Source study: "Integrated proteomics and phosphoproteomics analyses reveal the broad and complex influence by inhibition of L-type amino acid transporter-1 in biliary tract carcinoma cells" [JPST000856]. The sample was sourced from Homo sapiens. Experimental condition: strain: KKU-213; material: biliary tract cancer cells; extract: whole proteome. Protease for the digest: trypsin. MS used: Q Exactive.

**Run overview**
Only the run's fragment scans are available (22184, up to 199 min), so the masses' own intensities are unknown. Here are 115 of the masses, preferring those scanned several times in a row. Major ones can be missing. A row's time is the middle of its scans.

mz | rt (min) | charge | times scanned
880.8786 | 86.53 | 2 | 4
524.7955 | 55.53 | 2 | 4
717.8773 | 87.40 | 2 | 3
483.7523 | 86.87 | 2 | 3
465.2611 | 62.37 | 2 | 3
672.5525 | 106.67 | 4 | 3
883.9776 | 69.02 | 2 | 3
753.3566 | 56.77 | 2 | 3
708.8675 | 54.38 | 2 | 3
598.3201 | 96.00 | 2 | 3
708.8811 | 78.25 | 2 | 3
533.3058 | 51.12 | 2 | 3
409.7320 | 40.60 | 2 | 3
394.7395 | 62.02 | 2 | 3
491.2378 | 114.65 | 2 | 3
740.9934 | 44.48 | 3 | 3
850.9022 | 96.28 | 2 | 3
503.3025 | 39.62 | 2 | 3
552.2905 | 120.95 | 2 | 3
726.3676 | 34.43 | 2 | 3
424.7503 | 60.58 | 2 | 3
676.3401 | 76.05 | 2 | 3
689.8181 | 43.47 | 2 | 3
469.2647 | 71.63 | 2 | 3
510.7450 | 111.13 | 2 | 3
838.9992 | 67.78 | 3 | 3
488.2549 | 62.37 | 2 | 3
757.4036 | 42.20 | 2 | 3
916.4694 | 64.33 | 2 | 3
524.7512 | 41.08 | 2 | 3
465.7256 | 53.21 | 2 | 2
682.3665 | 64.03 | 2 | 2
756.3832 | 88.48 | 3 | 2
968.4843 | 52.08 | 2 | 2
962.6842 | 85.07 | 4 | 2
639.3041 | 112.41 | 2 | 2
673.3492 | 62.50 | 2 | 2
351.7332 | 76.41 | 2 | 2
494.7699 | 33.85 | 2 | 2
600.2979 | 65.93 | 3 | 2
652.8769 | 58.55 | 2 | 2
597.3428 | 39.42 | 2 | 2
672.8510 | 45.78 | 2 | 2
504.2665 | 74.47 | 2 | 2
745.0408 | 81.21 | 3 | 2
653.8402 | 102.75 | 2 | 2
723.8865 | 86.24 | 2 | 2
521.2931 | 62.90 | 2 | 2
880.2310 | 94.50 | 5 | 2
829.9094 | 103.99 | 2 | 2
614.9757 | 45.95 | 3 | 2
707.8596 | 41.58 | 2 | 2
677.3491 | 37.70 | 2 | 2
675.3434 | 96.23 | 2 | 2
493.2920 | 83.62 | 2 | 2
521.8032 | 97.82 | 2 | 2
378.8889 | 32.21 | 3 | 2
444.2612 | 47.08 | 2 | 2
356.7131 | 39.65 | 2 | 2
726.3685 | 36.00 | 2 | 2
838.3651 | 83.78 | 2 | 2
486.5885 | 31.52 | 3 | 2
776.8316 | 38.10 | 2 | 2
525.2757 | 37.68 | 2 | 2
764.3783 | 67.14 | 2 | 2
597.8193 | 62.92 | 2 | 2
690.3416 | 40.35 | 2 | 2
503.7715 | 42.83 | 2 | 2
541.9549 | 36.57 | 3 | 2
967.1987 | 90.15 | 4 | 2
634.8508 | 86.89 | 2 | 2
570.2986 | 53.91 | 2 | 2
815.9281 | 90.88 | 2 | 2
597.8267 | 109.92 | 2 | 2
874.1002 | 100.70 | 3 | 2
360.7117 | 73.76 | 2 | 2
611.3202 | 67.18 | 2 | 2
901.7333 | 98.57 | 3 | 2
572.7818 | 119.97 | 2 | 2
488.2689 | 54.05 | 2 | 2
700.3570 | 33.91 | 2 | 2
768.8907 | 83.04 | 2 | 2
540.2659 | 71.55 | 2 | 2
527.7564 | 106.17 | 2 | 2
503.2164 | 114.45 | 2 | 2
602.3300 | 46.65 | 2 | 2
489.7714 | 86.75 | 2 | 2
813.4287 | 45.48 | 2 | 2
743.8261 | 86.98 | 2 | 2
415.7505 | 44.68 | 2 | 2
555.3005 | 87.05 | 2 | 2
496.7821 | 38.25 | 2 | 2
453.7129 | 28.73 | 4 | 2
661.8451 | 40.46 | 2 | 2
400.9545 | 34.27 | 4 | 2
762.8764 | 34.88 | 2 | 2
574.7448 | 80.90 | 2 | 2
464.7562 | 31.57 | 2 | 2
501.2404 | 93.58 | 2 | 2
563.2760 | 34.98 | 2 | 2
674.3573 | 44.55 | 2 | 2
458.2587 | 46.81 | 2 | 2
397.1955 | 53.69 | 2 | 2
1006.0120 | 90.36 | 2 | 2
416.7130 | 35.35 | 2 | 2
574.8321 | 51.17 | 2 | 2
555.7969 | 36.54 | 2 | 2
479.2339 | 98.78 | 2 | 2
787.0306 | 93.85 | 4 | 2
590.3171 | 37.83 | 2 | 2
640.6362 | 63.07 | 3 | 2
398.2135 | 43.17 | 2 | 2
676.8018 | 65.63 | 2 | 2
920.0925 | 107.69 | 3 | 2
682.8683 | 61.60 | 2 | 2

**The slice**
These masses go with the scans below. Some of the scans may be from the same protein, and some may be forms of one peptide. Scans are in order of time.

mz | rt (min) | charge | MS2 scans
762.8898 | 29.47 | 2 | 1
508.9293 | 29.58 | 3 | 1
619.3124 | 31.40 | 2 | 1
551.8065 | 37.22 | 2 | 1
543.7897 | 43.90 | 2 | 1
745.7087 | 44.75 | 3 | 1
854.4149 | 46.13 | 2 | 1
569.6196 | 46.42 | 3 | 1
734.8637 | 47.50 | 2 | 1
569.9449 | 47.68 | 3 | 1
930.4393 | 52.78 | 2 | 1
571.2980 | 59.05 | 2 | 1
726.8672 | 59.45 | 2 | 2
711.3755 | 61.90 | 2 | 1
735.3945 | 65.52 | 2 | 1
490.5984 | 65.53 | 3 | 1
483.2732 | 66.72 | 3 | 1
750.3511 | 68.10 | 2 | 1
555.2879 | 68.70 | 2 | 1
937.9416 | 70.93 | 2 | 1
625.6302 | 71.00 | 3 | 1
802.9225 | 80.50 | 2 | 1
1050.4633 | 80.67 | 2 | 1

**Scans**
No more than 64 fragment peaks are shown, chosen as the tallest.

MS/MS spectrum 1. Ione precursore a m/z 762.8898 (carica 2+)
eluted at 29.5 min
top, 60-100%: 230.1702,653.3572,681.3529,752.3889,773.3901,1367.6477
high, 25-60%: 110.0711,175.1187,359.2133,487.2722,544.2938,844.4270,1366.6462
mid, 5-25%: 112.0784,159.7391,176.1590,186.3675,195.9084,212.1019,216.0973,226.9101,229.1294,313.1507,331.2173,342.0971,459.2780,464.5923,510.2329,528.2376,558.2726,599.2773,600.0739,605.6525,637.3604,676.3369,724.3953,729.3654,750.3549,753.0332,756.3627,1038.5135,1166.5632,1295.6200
Assignments: 110.0711 [immonium H] | 175.1187 [y1] | 212.1019 [int. PGG] | 216.0973 [int. SQ] | 229.1294 [y2-NH3] | 230.1702 [cleaved tag] | 313.1507 [int. PGGT] | 331.2173 [a1] | 359.2133 [b1] | 459.2780 [a2] | 487.2722 [b2] | 528.2376 [int. PGGTSQ] | 544.2938 [b3] | 653.3572 [a4] | 676.3369 [y7] | 681.3529 [b4] | 724.3953 [a5] | 752.3889 [b5] | 756.3627 [y8-NH3] | 773.3901 [y8] | 844.4270 [y9] | 1038.5135 [y11] | 1166.5632 [y12]
Top hit: (tmt)-EQGHAPGGTSQAR
Assignment confidence: high
Close rivals: none close
From: Insulin-like growth factor 2 mRNA-binding protein 2 (IGF2BP2, Q9Y6M1)

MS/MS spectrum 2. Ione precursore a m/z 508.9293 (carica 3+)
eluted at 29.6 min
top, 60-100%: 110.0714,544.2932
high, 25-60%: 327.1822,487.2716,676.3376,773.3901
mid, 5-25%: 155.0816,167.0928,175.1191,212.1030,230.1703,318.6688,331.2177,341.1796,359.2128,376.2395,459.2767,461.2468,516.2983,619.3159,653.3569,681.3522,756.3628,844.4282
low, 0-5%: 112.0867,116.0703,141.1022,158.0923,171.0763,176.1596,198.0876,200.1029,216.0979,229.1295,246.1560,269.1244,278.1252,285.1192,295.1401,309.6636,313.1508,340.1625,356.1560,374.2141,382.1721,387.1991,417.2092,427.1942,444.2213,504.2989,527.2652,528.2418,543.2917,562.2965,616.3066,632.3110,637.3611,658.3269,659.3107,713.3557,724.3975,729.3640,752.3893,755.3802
Same neutral mass as scan 1, at another charge and at about the same time. Recurring here: that scan's b2, b3, b4, b5, y1, y7, y8 and y9.
Assignments: 110.0714 [immonium H] | 112.0867 [immonium R-NH3] | 155.0816 [int. PG] | 158.0923 [y1-NH3] | 175.1191 [y1] | 198.0876 [int. SQ-H2O] | 200.1029 [int. QA] | 212.1030 [int. PGG] | 216.0979 [int. SQ] | 229.1295 [y2-NH3] | 230.1703 [cleaved tag] | 246.1560 [y2] | 313.1508 [int. PGGT] | 331.2177 [a1] | 341.1796 [b4^2] | 359.2128 [b1] | 374.2141 [y3] | 387.1991 [y8^2] | 444.2213 [y4-NH3] | 459.2767 [a2] | 461.2468 [y4] | 487.2716 [b2] | 516.2983 [a3] | 527.2652 [b3-NH3] | 528.2418 [int. PGGTSQ] | 544.2932 [b3] | 562.2965 [y5] | 619.3159 [y6] | 653.3569 [a4] | 658.3269 [y7-H2O] | 659.3107 [y7-NH3] | 676.3376 [y7] | 681.3522 [b4] | 724.3975 [a5] | 752.3893 [b5] | 755.3802 [y8-H2O] | 756.3628 [y8-NH3] | 773.3901 [y8] | 844.4282 [y9]
Top hit: (tmt)-EQGHAPGGTSQAR
Assignment confidence: high
Close rivals: none close
From: Insulin-like growth factor 2 mRNA-binding protein 2 (IGF2BP2, Q9Y6M1)

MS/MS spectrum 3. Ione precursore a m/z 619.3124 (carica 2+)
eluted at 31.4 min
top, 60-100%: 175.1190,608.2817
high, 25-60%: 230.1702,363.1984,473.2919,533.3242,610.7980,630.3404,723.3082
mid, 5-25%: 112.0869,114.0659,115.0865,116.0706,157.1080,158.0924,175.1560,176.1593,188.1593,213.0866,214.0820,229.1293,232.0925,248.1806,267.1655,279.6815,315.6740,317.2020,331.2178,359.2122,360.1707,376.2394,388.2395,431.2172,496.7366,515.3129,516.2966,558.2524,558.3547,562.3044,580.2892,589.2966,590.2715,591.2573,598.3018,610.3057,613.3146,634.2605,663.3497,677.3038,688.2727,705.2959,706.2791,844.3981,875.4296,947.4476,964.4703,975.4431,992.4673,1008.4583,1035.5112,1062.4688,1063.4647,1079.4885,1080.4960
Assignments: 112.0869 [immonium R-NH3] | 157.1080 [y1-H2O] | 158.0924 [y1-NH3] | 175.1190 [y1] | 214.0820 [int. SSG-H2O] | 229.1293 [y2-NH3] | 230.1702 [cleaved tag] | 232.0925 [int. SSG] | 331.2178 [a1] | 359.2122 [b1] | 360.1707 [y3-NH3] | 431.2172 [b6^2] | 496.7366 [b7^2] | 515.3129 [b2] | 590.2715 [y6-H2O] | 591.2573 [y6-NH3] | 608.2817 [y6] | 610.3057 [precursor-H2O^2] | 610.7980 [precursor-NH3^2] | 613.3146 [b3-NH3] | 630.3404 [b3] | 705.2959 [y7-H2O] | 706.2791 [y7-NH3] | 723.3082 [y7] | 844.3981 [b6-NH3] | 964.4703 [a7] | 975.4431 [b7-NH3] | 992.4673 [b7]
Top hit: (tmt)-ERN(deam)SSGMAR
Assignment confidence: high
Close rivals: none close
From: Protein DEK (DEK, P35659)

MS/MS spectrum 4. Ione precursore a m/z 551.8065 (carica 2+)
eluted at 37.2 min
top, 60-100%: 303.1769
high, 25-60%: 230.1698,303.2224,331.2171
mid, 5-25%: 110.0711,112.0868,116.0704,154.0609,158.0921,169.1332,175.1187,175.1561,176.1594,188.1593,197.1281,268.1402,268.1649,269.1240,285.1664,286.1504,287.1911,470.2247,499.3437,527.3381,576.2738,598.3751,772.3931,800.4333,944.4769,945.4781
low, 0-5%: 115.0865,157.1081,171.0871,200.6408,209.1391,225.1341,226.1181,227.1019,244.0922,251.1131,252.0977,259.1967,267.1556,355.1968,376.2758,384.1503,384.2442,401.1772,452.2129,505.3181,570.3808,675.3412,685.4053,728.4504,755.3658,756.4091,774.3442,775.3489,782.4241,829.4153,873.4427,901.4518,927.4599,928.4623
Assignments: 112.0868 [immonium R-NH3] | 157.1081 [y1-H2O] | 158.0921 [y1-NH3] | 169.1332 [int. PV-CO] | 175.1187 [y1] | 197.1281 [int. PV] | 230.1698 [cleaved tag] | 244.0922 [int. DQ] | 268.1649 [int. PVA] | 285.1664 [y2-H2O] | 286.1504 [y2-NH3] | 303.1769 [y2] | 303.2224 [a1] | 331.2171 [b1] | 355.1968 [int. PVAS] | 401.1772 [y3-NH3] | 470.2247 [int. PVASD] | 499.3437 [a3] | 527.3381 [b3] | 570.3808 [a4] | 576.2738 [y5] | 598.3751 [b4] | 675.3412 [y6] | 685.4053 [b5] | 755.3658 [y7-NH3] | 772.3931 [y7] | 782.4241 [b6-H2O] | 800.4333 [b6]
Top hit: (tmt)-TPVASDQR
Assignment confidence: high
Close rivals: none close
From: Proliferation marker protein Ki-67 (MKI67, P46013)

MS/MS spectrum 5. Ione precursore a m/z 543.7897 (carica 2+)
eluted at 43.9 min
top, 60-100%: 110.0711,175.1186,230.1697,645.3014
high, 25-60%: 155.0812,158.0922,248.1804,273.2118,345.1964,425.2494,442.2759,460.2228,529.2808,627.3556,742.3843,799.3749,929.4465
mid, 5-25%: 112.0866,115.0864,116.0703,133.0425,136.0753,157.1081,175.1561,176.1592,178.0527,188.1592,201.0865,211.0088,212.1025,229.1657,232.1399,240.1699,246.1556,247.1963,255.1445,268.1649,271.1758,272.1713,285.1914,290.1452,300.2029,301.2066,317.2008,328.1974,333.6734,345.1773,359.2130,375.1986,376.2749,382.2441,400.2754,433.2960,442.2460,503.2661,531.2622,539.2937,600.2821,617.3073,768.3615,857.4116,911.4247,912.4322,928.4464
Assignments: 112.0866 [immonium R-NH3] | 155.0812 [int. PG] | 157.1081 [y1-H2O] | 158.0922 [y1-NH3] | 175.1186 [y1] | 212.1025 [int. NP] | 230.1697 [cleaved tag] | 268.1649 [int. PGI] | 271.1758 [y2-NH3] | 317.2008 [a1] | 328.1974 [y3-NH3] | 345.1964 [b1] | 425.2494 [y4-NH3] | 442.2759 [y4] | 460.2228 [b2] | 503.2661 [a3] | 531.2622 [b3] | 539.2937 [y5-NH3] | 617.3073 [a4] | 627.3556 [y6] | 645.3014 [b4] | 742.3843 [y7] | 799.3749 [b6]
Top hit: (tmt)-N(deam)DANPGIR
Assignment confidence: high
Close rivals: none close
From: Serine/threonine-protein phosphatase 6 regulatory ankyrin repeat subunit A (ANKRD28, O15084)

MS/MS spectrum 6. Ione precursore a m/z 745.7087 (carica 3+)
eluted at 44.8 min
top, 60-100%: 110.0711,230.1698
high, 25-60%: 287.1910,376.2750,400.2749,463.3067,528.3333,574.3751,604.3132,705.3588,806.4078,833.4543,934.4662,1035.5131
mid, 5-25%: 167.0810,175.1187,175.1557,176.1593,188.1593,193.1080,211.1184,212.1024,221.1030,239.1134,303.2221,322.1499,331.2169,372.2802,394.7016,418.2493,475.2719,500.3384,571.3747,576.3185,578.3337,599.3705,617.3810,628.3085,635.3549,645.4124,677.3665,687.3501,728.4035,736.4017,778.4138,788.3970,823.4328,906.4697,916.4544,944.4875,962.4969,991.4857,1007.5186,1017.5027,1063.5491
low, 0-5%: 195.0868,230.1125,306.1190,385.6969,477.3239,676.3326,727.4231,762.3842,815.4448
Assignments: 110.0711 [immonium H] | 211.1184 [int. TH-CO] | 212.1024 [int. TQ-H2O] | 221.1030 [int. TH-H2O] | 230.1125 [int. TQ] | 230.1698 [cleaved tag] | 239.1134 [int. TH] | 303.2221 [a1] | 331.2169 [b1] | 376.2750 [y1] | 418.2493 [b2] | 463.3067 [y2] | 475.2719 [b3] | 576.3185 [a4] | 578.3337 [y3] | 604.3132 [b4] | 628.3085 [b10-H2O^2] | 635.3549 [y4] | 677.3665 [a5] | 687.3501 [b5-H2O] | 705.3588 [b5] | 736.4017 [y5] | 778.4138 [a6] | 788.3970 [b6-H2O] | 806.4078 [b6] | 815.4448 [y6-H2O] | 833.4543 [y6] | 906.4697 [a7] | 916.4544 [b7-H2O] | 934.4662 [b7] | 944.4875 [y7-H2O] | 962.4969 [y7] | 1007.5186 [a8] | 1017.5027 [b8-H2O] | 1035.5131 [b8] | 1063.5491 [y8]
Top hit: (tmt)-TSGETTQTHTEPTGDSK(tmt)
Assignment confidence: high
Close rivals: none close
From: Proliferation marker protein Ki-67 (MKI67, P46013)

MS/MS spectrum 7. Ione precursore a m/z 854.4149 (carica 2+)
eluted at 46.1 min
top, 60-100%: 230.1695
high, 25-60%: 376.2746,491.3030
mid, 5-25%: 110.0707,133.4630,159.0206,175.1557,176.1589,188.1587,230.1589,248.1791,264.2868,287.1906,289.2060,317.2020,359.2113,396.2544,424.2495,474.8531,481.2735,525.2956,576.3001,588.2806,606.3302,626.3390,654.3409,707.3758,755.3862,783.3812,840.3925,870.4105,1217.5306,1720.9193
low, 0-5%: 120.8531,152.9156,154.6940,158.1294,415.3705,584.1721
Assignments: 110.0707 [immonium H] | 230.1695 [cleaved tag] | 287.1906 [b1] | 376.2746 [y1] | 396.2544 [a2] | 424.2495 [b2] | 491.3030 [y2] | 525.2956 [b3] | 606.3302 [y3] | 654.3409 [b4] | 707.3758 [y4] | 755.3862 [a5] | 783.3812 [b5] | 870.4105 [b6] | 1217.5306 [b9]
Top hit: (tmt)-GHTEESMTN(deam)DK(tmt)
Assignment confidence: high
Close rivals: none close
From: Proliferation marker protein Ki-67 (MKI67, P46013)

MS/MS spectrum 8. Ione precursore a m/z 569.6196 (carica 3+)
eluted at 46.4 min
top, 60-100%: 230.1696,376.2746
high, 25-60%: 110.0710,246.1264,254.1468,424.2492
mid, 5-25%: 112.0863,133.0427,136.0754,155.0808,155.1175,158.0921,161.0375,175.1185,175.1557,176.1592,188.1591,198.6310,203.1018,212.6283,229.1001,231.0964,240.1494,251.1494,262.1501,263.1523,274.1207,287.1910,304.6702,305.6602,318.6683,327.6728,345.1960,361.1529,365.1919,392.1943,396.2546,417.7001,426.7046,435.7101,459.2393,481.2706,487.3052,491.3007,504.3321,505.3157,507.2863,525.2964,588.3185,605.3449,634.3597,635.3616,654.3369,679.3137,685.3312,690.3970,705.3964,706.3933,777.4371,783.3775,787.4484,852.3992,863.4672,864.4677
Against scan 7, this peptide measures about 0.98 Da lighter. Recurring here: that scan's b1, b2, b3, b4, b5, y1 and y2. Moved by the same mass: that scan's y3 to 605.3449, y4 to 706.3933.
Assignments: 110.0710 [immonium H] | 203.1018 [int. TE-CO] | 212.6283 [b2^2] | 230.1696 [cleaved tag] | 231.0964 [int. TE] | 254.1468 [b3-H2O^2] | 263.1523 [b3^2] | 287.1910 [b1] | 318.6683 [b4-H2O^2] | 327.6728 [b4^2] | 376.2746 [y1] | 392.1943 [b5^2] | 396.2546 [a2] | 424.2492 [b2] | 426.7046 [b6-H2O^2] | 435.7101 [b6^2] | 491.3007 [y2] | 507.2863 [b3-H2O] | 525.2964 [b3] | 588.3185 [y3-NH3] | 605.3449 [y3] | 654.3369 [b4] | 706.3933 [y4] | 783.3775 [b5] | 852.3992 [b6-H2O]
Top hit: (tmt)-GHTEESMTNDK(tmt)
Assignment confidence: high
Close rivals: none close
From: Proliferation marker protein Ki-67 (MKI67, P46013)

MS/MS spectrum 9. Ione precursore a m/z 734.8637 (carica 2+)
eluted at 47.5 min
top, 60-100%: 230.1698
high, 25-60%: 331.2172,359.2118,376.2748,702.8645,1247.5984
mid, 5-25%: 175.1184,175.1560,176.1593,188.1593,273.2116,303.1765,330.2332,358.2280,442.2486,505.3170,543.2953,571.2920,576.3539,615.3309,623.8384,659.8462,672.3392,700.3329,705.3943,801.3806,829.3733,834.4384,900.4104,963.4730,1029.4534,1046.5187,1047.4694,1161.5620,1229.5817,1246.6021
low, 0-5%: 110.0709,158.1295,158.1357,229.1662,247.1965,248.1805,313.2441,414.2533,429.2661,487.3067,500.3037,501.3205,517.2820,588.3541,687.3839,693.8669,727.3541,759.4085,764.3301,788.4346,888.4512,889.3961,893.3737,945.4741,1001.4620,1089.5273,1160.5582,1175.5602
Assignments: 230.1698 [cleaved tag] | 331.2172 [a1] | 359.2118 [b1] | 376.2748 [y1] | 442.2486 [b2-CH4SO] | 487.3067 [y2-H2O] | 505.3170 [y2] | 571.2920 [b3-CH4SO] | 576.3539 [y3] | 687.3839 [y4-H2O] | 700.3329 [b4-CH4SO] | 702.8645 [precursor-CH4SO^2] | 705.3943 [y4] | 764.3301 [b4] | 829.3733 [b5-CH4SO] | 834.4384 [y5] | 893.3737 [b5] | 900.4104 [b6-CH4SO] | 945.4741 [y6-H2O] | 963.4730 [y6] | 1029.4534 [b7-CH4SO] | 1046.5187 [y7-CH4SO]
Top hit: (tmt)-EM(ox)EEEAEK(tmt)
Assignment confidence: high
Close rivals: none close
From: Polyadenylate-binding protein 2 (PABPN1, Q86U42) (or a close relative)

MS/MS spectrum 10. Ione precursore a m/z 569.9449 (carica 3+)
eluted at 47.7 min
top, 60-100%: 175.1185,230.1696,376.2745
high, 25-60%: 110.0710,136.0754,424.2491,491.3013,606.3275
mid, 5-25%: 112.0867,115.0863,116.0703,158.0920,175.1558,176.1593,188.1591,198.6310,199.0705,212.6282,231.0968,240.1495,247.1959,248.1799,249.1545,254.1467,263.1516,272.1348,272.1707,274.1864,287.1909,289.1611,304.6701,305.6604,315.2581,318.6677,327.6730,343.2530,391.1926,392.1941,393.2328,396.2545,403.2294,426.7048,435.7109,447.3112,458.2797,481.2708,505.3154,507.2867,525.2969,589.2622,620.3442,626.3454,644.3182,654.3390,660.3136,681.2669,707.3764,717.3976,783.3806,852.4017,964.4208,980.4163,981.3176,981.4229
Assignments: 110.0710 [immonium H] | 212.6282 [b2^2] | 230.1696 [cleaved tag] | 254.1467 [b3-H2O^2] | 263.1516 [b3^2] | 287.1909 [b1] | 318.6677 [b4-H2O^2] | 327.6730 [b4^2] | 376.2745 [y1] | 392.1941 [b5^2] | 396.2545 [a2] | 424.2491 [b2] | 426.7048 [b6-H2O^2] | 435.7109 [b6^2] | 491.3013 [y2] | 507.2867 [b3-H2O] | 525.2969 [b3] | 606.3275 [y3] | 626.3454 [a4] | 654.3390 [b4] | 707.3764 [y4] | 783.3806 [b5] | 852.4017 [b6-H2O]
Top hit: (tmt)-GHTEESMTDDK(tmt)
Assignment confidence: high
Close rivals: none close
From: Proliferation marker protein Ki-67 (MKI67, P46013)

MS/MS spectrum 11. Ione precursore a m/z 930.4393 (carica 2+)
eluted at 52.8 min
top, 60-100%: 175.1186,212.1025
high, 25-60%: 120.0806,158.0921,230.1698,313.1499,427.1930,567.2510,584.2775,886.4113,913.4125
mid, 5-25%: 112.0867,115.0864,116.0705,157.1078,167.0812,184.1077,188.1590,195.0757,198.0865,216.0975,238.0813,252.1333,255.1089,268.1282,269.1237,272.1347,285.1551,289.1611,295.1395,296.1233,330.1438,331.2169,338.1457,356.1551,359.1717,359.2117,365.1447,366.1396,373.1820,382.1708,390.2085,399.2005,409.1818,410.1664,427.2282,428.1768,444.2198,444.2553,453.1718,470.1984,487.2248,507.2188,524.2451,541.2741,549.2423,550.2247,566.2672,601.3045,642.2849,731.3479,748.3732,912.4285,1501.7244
Assignments: none made
Top hit: unassigned

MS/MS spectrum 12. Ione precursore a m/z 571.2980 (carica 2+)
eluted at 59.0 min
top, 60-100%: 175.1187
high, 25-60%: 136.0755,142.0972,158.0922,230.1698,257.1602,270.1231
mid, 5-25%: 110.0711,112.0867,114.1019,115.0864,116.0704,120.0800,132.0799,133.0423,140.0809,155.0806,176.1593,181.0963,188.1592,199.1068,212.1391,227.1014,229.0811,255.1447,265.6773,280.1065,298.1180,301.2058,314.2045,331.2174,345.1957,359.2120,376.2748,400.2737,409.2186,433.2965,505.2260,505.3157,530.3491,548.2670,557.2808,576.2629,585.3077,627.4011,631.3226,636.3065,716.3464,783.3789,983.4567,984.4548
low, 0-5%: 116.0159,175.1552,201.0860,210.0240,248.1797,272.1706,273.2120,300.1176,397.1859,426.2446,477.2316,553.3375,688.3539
Assignments: 112.0867 [immonium R-NH3] | 158.0922 [y1-NH3] | 175.1187 [y1] | 230.1698 [cleaved tag] | 255.1447 [y2-NH3] | 272.1706 [y2] | 331.2174 [a1] | 359.2120 [b1] | 409.2186 [y4-NH3] | 426.2446 [y4] | 557.2808 [y5] | 585.3077 [b3] | 688.3539 [a4] | 716.3464 [b4] | 783.3789 [y7]
Top hit: (tmt)-EPEMPGPR
Assignment confidence: high
Close rivals: none close
From: Protein DEK (DEK, P35659)

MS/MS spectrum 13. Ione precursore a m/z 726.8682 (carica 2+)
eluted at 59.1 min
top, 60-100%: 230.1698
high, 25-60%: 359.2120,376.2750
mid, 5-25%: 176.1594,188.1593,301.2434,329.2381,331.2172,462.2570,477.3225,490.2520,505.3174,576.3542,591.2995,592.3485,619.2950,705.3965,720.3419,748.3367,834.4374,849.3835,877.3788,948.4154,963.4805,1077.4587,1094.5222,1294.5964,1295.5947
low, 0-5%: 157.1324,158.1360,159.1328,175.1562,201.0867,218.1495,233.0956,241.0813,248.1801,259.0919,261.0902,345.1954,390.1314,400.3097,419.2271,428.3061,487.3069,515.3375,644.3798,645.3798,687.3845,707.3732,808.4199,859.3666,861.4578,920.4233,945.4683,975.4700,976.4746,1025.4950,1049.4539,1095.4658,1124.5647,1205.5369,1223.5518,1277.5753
Against scan 9, the neutral mass is about 15.99 Da lighter. The peaks in common include scan 9's b1, y1, y2, y3, y4, y5 and y6. Moved by the same mass: scan 9's b4 to 748.3367, b5 to 877.3788.
Assignments: 201.0867 [int. EA] | 230.1698 [cleaved tag] | 233.0956 [int. ME-CO] | 241.0813 [int. EE-H2O] | 259.0919 [int. EE] | 261.0902 [int. ME] | 331.2172 [a1] | 359.2120 [b1] | 376.2750 [y1] | 390.1314 [int. MEE] | 462.2570 [a2] | 487.3069 [y2-H2O] | 490.2520 [b2] | 505.3174 [y2] | 576.3542 [y3] | 591.2995 [a3] | 619.2950 [b3] | 687.3845 [y4-H2O] | 705.3965 [y4] | 720.3419 [a4] | 748.3367 [b4] | 834.4374 [y5] | 849.3835 [a5] | 859.3666 [b5-H2O] | 877.3788 [b5] | 920.4233 [a6] | 945.4683 [y6-H2O] | 948.4154 [b6] | 963.4805 [y6] | 1077.4587 [b7] | 1094.5222 [y7]
Top hit: (tmt)-EMEEEAEK(tmt)
Assignment confidence: high
Close rivals: none close
From: Polyadenylate-binding protein 2 (PABPN1, Q86U42) (or a close relative)

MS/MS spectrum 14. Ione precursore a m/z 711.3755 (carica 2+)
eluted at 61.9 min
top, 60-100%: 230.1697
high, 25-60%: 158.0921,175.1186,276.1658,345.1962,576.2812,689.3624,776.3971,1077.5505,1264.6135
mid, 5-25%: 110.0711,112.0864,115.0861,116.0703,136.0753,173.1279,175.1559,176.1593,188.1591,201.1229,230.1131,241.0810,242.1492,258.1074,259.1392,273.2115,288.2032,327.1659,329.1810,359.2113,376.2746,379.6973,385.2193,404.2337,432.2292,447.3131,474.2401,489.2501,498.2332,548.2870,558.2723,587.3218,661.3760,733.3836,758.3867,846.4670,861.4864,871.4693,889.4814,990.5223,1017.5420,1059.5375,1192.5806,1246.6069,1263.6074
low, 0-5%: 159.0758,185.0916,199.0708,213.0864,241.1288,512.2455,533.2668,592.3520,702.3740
Assignments: 112.0864 [immonium R-NH3] | 158.0921 [y1-NH3] | 173.1279 [int. SI-CO] | 175.1186 [y1] | 201.1229 [int. SI] | 230.1131 [int. QE-CO] | 230.1697 [cleaved tag] | 242.1492 [int. LQ] | 258.1074 [int. QE] | 259.1392 [y2-NH3] | 276.1658 [y2] | 329.1810 [int. SLQ] | 345.1962 [b1] | 404.2337 [a2] | 432.2292 [b2] | 489.2501 [b3] | 533.2668 [y4] | 548.2870 [a4] | 558.2723 [b4-H2O] | 576.2812 [b4] | 689.3624 [b5] | 702.3740 [precursor-H2O^2] | 733.3836 [y6] | 758.3867 [b6-H2O] | 776.3971 [b6] | 846.4670 [y7] | 861.4864 [a7] | 871.4693 [b7-H2O] | 889.4814 [b7] | 990.5223 [y9] | 1017.5420 [b8] | 1059.5375 [y10-H2O] | 1077.5505 [y10]
Top hit: (tmt)-DSGSISLQETR
Assignment confidence: high
Close rivals: none close
From: STE20-like serine/threonine-protein kinase (SLK, Q9H2G2)

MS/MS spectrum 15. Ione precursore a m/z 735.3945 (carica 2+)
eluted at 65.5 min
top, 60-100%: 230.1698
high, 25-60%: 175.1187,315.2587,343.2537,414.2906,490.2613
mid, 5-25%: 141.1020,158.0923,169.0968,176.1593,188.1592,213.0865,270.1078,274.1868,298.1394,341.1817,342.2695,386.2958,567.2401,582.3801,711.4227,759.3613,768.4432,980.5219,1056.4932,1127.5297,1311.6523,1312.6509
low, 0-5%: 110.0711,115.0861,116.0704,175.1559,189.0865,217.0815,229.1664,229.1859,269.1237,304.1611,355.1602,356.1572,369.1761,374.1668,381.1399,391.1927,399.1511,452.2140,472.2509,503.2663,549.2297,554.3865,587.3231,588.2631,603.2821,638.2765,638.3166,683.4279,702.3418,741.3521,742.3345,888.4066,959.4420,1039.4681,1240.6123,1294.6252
Assignments: 141.1020 [int. AP-CO] | 158.0923 [y1-NH3] | 169.0968 [int. AP] | 175.1187 [y1] | 189.0865 [int. SE-CO] | 213.0865 [int. PD] | 217.0815 [int. SE] | 230.1698 [cleaved tag] | 270.1078 [int. GPD] | 298.1394 [int. PAE] | 304.1611 [y2] | 315.2587 [a1] | 343.2537 [b1] | 355.1602 [int. PAEG] | 369.1761 [int. APAE] | 374.1668 [y3-NH3] | 386.2958 [a2] | 391.1927 [y3] | 399.1511 [int. EGPD] | 414.2906 [b2] | 452.2140 [int. PAEGP] | 472.2509 [y4-H2O] | 490.2613 [y4] | 554.3865 [a4] | 567.2401 [int. PAEGPD] | 582.3801 [b4] | 588.2631 [y5-NH3] | 683.4279 [a5] | 702.3418 [y6] | 711.4227 [b5] | 741.3521 [y7-H2O] | 742.3345 [y7-NH3] | 759.3613 [y7] | 768.4432 [b6] | 888.4066 [y8] | 959.4420 [y9] | 980.5219 [b8] | 1039.4681 [y10-NH3] | 1056.4932 [y10] | 1127.5297 [y11]
Top hit: (tmt)-IAPAEGPDVSER
Assignment confidence: high
Close rivals: none close
From: Insulin-like growth factor 2 mRNA-binding protein 2 (IGF2BP2, Q9Y6M1)

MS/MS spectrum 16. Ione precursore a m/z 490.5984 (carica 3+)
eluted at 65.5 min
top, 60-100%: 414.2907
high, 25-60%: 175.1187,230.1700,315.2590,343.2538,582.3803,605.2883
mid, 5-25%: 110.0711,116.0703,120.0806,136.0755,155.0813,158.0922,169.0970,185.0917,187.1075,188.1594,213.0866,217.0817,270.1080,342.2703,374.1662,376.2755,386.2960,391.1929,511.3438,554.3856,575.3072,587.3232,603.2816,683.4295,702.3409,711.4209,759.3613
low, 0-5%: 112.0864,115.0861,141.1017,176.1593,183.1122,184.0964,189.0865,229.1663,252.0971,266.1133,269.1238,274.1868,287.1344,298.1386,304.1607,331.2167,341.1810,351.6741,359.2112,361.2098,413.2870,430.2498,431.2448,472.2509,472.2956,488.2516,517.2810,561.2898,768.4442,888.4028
The same neutral mass as scan 15, at another charge and at about the same time. Shared peaks include scan 15's b5, b6, y1, y2, y3, y6, y7 and y8.
Assignments: 112.0864 [immonium R-NH3] | 141.1017 [int. AP-CO] | 155.0813 [int. GP] | 158.0922 [y1-NH3] | 169.0970 [int. AP] | 175.1187 [y1] | 185.0917 [int. PD-CO] | 187.1075 [int. VS] | 189.0865 [int. SE-CO] | 213.0866 [int. PD] | 217.0817 [int. SE] | 230.1700 [cleaved tag] | 270.1080 [int. GPD] | 287.1344 [y2-NH3] | 298.1386 [int. PAE] | 304.1607 [y2] | 315.2590 [a1] | 343.2538 [b1] | 351.6741 [y6^2] | 374.1662 [y3-NH3] | 386.2960 [a2] | 391.1929 [y3] | 414.2907 [b2] | 472.2509 [y4-H2O] | 511.3438 [b3] | 554.3856 [a4] | 582.3803 [b4] | 605.2883 [y5] | 683.4295 [a5] | 702.3409 [y6] | 711.4209 [b5] | 759.3613 [y7] | 768.4442 [b6] | 888.4028 [y8]
Top hit: (tmt)-IAPAEGPDVSER
Assignment confidence: high
Close rivals: none close
From: Insulin-like growth factor 2 mRNA-binding protein 2 (IGF2BP2, Q9Y6M1)

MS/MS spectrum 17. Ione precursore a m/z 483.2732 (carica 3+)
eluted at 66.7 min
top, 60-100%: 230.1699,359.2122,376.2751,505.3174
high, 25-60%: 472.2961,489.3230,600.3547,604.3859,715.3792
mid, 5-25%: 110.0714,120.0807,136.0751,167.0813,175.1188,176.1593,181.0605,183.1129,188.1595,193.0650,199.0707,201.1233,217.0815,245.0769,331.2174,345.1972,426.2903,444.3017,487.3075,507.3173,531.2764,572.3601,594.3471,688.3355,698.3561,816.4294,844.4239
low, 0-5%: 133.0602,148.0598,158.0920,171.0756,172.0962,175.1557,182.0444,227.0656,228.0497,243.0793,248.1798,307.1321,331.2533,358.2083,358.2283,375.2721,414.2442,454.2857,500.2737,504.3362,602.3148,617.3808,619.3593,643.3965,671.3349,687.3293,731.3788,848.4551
Assignments: 217.0815 [int. N(deam)E-CO] | 227.0656 [int. N(deam)E-H2O] | 230.1699 [cleaved tag] | 245.0769 [int. N(deam)E] | 331.2174 [a1] | 358.2083 [y4-H2O^2] | 359.2122 [b1] | 376.2751 [y1] | 444.3017 [a2] | 454.2857 [b2-H2O] | 472.2961 [b2] | 487.3075 [y2-H2O] | 505.3174 [y2] | 572.3601 [a3] | 600.3547 [b3] | 604.3859 [y3] | 698.3561 [b4-NH3] | 715.3792 [b4] | 816.4294 [a5] | 844.4239 [b5] | 848.4551 [y5]
Top hit: (tmt)-ELQN(deam)EVEK(tmt)
Assignment confidence: high
Close rivals: none close
From: Polyadenylate-binding protein 2 (PABPN1, Q86U42) (or a close relative)

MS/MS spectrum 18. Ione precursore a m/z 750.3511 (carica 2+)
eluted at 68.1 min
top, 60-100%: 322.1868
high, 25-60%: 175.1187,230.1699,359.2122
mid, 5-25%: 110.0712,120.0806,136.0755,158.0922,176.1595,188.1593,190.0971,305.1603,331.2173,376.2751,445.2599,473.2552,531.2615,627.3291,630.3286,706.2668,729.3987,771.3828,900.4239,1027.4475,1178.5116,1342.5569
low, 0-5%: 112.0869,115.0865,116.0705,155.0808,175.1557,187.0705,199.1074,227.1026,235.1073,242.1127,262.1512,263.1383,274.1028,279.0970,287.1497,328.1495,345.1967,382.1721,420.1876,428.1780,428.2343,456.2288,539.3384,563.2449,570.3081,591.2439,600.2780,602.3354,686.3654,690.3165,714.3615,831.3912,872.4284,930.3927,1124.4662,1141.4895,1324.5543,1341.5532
Assignments: 112.0869 [immonium R-NH3] | 120.0806 [immonium F] | 136.0755 [immonium Y] | 155.0808 [int. PG] | 158.0922 [y1-NH3] | 175.1187 [y1] | 187.0705 [int. GE] | 230.1699 [cleaved tag] | 242.1127 [int. PGS] | 274.1028 [int. SGE] | 279.0970 [int. YD] | 305.1603 [y2-NH3] | 322.1868 [y2] | 331.2173 [a1] | 359.2122 [b1] | 420.1876 [y3-NH3] | 428.1780 [int. PGSGE] | 445.2599 [a2] | 456.2288 [b2-NH3] | 473.2552 [b2] | 570.3081 [b3] | 591.2439 [int. PGSGEY] | 600.2780 [y4] | 627.3291 [b4] | 686.3654 [a5] | 714.3615 [b5] | 771.3828 [b6] | 872.4284 [a7] | 900.4239 [b7] | 930.3927 [y8] | 1027.4475 [y9] | 1124.4662 [y10-NH3] | 1141.4895 [y10] | 1178.5116 [b9]
Top hit: (tmt)-ENPGSGEYDFR
Assignment confidence: high
Close rivals: none close
From: Mitochondrial import inner membrane translocase subunit Tim21 (TIMM21, Q9BVV7)

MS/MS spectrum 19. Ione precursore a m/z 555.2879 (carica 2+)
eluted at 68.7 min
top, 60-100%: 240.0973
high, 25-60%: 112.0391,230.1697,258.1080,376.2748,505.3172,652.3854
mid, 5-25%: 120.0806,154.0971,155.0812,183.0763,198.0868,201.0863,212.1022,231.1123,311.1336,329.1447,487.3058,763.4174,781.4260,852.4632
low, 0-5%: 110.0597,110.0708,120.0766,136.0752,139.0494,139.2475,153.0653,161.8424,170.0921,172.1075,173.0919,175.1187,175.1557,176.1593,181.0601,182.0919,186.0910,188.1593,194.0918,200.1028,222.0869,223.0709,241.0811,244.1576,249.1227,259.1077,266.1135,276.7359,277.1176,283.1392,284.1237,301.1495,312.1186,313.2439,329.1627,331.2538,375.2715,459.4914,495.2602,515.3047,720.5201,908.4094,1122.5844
Assignments: 120.0806 [immonium F] | 172.1075 [int. QA-CO] | 173.0919 [int. AE-CO] | 183.0763 [int. AE-H2O] | 200.1028 [int. QA] | 201.0863 [int. AE] | 230.1697 [cleaved tag] | 240.0973 [b2-H2O] | 241.0811 [b2-NH3] | 249.1227 [int. EF-CO] | 258.1080 [b2] | 259.1077 [int. EF-H2O] | 277.1176 [int. EF] | 301.1495 [a3] | 311.1336 [b3-H2O] | 312.1186 [b3-NH3] | 329.1447 [b3] | 376.2748 [y1] | 487.3058 [y2-H2O] | 505.3172 [y2] | 652.3854 [y3] | 763.4174 [y4-H2O] | 781.4260 [y4] | 852.4632 [y5]
Top hit: (ac)-SQAEFEK(tmt)
Assignment confidence: high
Close rivals: none close
From: Acyl-CoA-binding protein (DBI, P07108)

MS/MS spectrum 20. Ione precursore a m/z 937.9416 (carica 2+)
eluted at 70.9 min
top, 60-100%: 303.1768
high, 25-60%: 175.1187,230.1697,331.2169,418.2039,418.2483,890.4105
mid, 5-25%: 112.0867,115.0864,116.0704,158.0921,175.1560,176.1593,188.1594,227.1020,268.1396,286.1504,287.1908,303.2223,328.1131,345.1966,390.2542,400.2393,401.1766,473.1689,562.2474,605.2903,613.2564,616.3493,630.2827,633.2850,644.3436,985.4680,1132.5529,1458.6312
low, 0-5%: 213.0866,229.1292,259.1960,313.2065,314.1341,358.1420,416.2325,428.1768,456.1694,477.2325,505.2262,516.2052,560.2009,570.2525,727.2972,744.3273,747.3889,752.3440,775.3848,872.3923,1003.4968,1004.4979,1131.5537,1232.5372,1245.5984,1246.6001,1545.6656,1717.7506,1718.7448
Assignments: 112.0867 [immonium R-NH3] | 158.0921 [y1-NH3] | 175.1187 [y1] | 213.0866 [int. PD] | 227.1020 [int. PE] | 229.1292 [y2-NH3] | 230.1697 [cleaved tag] | 286.1504 [y3-NH3] | 303.1768 [y3] | 303.2223 [a1] | 314.1341 [int. SPE] | 328.1131 [int. PDD] | 331.2169 [b1] | 358.1420 [int. PEM] | 390.2542 [a2] | 400.2393 [b2-H2O] | 401.1766 [y4-NH3] | 418.2039 [y4] | 418.2483 [b2] | 456.1694 [int. PDDGA] | 473.1689 [int. PEMD] | 516.2052 [y5-NH3] | 613.2564 [y6-NH3] | 616.3493 [a4] | 630.2827 [y6] | 644.3436 [b4] | 727.2972 [y7-NH3] | 744.3273 [y7] | 747.3889 [a5] | 775.3848 [b5] | 872.3923 [y8] | 890.4105 [b6] | 985.4680 [y9] | 1003.4968 [b7] | 1004.4979 [b7+i] | 1131.5537 [b8] | 1245.5984 [b9] | 1246.6001 [b9+i]
Top hit: (tmt)-TSPEMDIQNPDDGAR
Assignment confidence: high
Close rivals: none close
From: Proliferation marker protein Ki-67 (MKI67, P46013)

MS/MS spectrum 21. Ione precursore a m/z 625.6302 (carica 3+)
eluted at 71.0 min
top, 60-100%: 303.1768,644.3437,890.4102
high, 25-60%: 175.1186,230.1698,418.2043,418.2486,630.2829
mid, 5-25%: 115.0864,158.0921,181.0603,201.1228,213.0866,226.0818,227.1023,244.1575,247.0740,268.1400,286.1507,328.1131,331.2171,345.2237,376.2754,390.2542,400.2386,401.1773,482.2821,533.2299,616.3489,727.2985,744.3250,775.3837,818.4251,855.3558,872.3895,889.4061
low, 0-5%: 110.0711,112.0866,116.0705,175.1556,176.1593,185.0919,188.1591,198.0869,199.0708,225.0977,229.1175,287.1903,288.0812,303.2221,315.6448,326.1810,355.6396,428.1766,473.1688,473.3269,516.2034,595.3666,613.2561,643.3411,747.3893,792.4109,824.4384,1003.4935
The same neutral mass as scan 20, in a different charge state and at about the same time. Shared peaks include scan 20's b6, b7, y1, y3, y4, y6, y7 and y8.
Assignments: 112.0866 [immonium R-NH3] | 158.0921 [y1-NH3] | 175.1186 [y1] | 185.0919 [int. SP] | 201.1228 [int. DI-CO] | 213.0866 [int. PD] | 227.1023 [int. PE] | 229.1175 [int. DI] | 230.1698 [cleaved tag] | 247.0740 [int. MD] | 286.1507 [y3-NH3] | 288.0812 [int. DDG] | 303.1768 [y3] | 303.2221 [a1] | 315.6448 [y6^2] | 328.1131 [int. PDD] | 331.2171 [b1] | 390.2542 [a2] | 400.2386 [b2-H2O] | 401.1773 [y4-NH3] | 418.2043 [y4] | 418.2486 [b2] | 473.1688 [int. PEMD] | 516.2034 [y5-NH3] | 533.2299 [y5] | 613.2561 [y6-NH3] | 616.3489 [a4] | 630.2829 [y6] | 644.3437 [b4] | 727.2985 [y7-NH3] | 744.3250 [y7] | 747.3893 [a5] | 775.3837 [b5] | 855.3558 [y8-NH3] | 872.3895 [y8] | 890.4102 [b6] | 1003.4935 [b7]
Top hit: (tmt)-TSPEMDIQNPDDGAR
Assignment confidence: high
Close rivals: none close
From: Proliferation marker protein Ki-67 (MKI67, P46013)

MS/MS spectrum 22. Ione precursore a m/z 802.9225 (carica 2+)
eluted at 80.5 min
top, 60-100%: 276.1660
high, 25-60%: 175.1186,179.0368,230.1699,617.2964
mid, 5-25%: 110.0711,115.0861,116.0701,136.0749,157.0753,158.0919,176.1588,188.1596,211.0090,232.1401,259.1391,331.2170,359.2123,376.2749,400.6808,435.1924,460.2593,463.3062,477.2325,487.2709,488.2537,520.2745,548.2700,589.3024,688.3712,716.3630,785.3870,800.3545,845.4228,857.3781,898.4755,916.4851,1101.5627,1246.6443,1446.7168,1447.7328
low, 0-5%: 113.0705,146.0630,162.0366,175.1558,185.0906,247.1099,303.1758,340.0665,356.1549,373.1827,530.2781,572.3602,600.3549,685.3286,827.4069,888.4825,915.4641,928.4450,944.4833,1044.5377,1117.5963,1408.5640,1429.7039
Assignments: 158.0919 [y1-NH3] | 175.1186 [y1] | 230.1699 [cleaved tag] | 259.1391 [y2-NH3] | 276.1660 [y2] | 331.2170 [a1] | 359.2123 [b1] | 373.1827 [y3-H2O] | 460.2593 [a2] | 488.2537 [b2] | 589.3024 [a3] | 617.2964 [b3] | 688.3712 [a4] | 716.3630 [b4] | 785.3870 [b5-H2O] | 888.4825 [a6] | 898.4755 [b6-H2O] | 916.4851 [b6] | 1044.5377 [b7] | 1101.5627 [b8]
Top hit: (tmt)-EEEVSLQGIN(deam)TR
Assignment confidence: medium
Close rivals: (tmt)-EEEVSLQGINTR with an M+1 precursor, very low
A deamidated peptide is hard to tell from a heavier isotope of the unmodified one.
From: Actin-binding protein WASF2 (WASF2, Q9Y6W5)

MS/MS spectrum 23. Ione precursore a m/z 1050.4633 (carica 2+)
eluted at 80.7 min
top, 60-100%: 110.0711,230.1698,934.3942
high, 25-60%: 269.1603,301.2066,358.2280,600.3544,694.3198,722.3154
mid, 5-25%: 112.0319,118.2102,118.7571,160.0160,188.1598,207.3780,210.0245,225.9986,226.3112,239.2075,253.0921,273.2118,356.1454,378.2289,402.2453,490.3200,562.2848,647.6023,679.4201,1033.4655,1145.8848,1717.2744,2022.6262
Assignments: 110.0711 [immonium H] | 230.1698 [cleaved tag] | 253.0921 [int. DH] | 269.1603 [y2] | 273.2118 [a1] | 301.2066 [b1] | 356.1454 [int. PEE] | 562.2848 [b3] | 694.3198 [a4] | 722.3154 [b4] | 934.3942 [b6] | 1033.4655 [b7]
Top hit: (tmt)-ATC(cam)C(cam)PDVQPEEAEDHL
Assignment confidence: fairly high
Close rivals: none close
From: GEM-interacting protein (GMIP, Q9P107)

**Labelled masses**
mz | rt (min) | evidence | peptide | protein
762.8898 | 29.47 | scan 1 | (tmt)-EQGHAPGGTSQAR | IGF2BP2
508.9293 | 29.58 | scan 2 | (tmt)-EQGHAPGGTSQAR | IGF2BP2
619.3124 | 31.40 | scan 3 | (tmt)-ERN(deam)SSGMAR | DEK
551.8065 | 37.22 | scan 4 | (tmt)-TPVASDQR | MKI67
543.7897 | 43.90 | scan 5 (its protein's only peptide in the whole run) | (tmt)-N(deam)DANPGIR | ANKRD28 (rests on one peptide)
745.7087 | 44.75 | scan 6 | (tmt)-TSGETTQTHTEPTGDSK(tmt) | MKI67
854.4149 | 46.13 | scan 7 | (tmt)-GHTEESMTN(deam)DK(tmt) | MKI67
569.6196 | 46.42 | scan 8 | (tmt)-GHTEESMTNDK(tmt) | MKI67
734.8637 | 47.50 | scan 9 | (tmt)-EM(ox)EEEAEK(tmt) | PABPN1 (or a close relative)
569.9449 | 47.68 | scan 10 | (tmt)-GHTEESMTDDK(tmt) | MKI67
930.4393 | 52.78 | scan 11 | unassigned | -
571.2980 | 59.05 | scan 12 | (tmt)-EPEMPGPR | DEK
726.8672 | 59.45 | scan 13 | (tmt)-EMEEEAEK(tmt) | PABPN1 (or a close relative)
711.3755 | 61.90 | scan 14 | (tmt)-DSGSISLQETR | SLK
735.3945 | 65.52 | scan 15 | (tmt)-IAPAEGPDVSER | IGF2BP2
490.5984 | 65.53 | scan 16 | (tmt)-IAPAEGPDVSER | IGF2BP2
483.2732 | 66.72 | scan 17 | (tmt)-ELQN(deam)EVEK(tmt) | PABPN1 (or a close relative)
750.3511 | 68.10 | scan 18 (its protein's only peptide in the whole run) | (tmt)-ENPGSGEYDFR | TIMM21 (rests on one peptide)
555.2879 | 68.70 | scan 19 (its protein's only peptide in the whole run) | (ac)-SQAEFEK(tmt) | DBI (rests on one peptide)
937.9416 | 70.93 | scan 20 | (tmt)-TSPEMDIQNPDDGAR | MKI67
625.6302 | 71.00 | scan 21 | (tmt)-TSPEMDIQNPDDGAR | MKI67
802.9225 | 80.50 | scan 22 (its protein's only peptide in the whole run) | (tmt)-EEEVSLQGIN(deam)TR (uncertain) | WASF2 (rests on one peptide)
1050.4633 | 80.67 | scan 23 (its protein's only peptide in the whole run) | (tmt)-ATC(cam)C(cam)PDVQPEEAEDHL | GMIP (rests on one peptide)

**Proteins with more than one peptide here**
- Scans 1, 2, 15 and 16: 2 peptides of Insulin-like growth factor 2 mRNA-binding protein 2 (IGF2BP2, Q9Y6M1). These scans cover residues 178-190 and 463-474 of its 599 residues.
- Scans 3 and 12: 2 peptides of Protein DEK (DEK, P35659). These scans cover residues 22-29 and 207-215 of its 375 residues.
- Scans 4, 6, 7, 8, 10, 20 and 21: 5 peptides of Proliferation marker protein Ki-67 (MKI67, P46013). These scans cover residues 588-595, 1599-1609, 1965-1975, 2504-2520 and 3127-3141 of its 3256 residues.
- Scans 9, 13 and 17: 2 peptides of Polyadenylate-binding protein 2 (PABPN1, Q86U42). These scans cover residues 128-135 and 138-145 of its 306 residues. Each could also come from a close relative.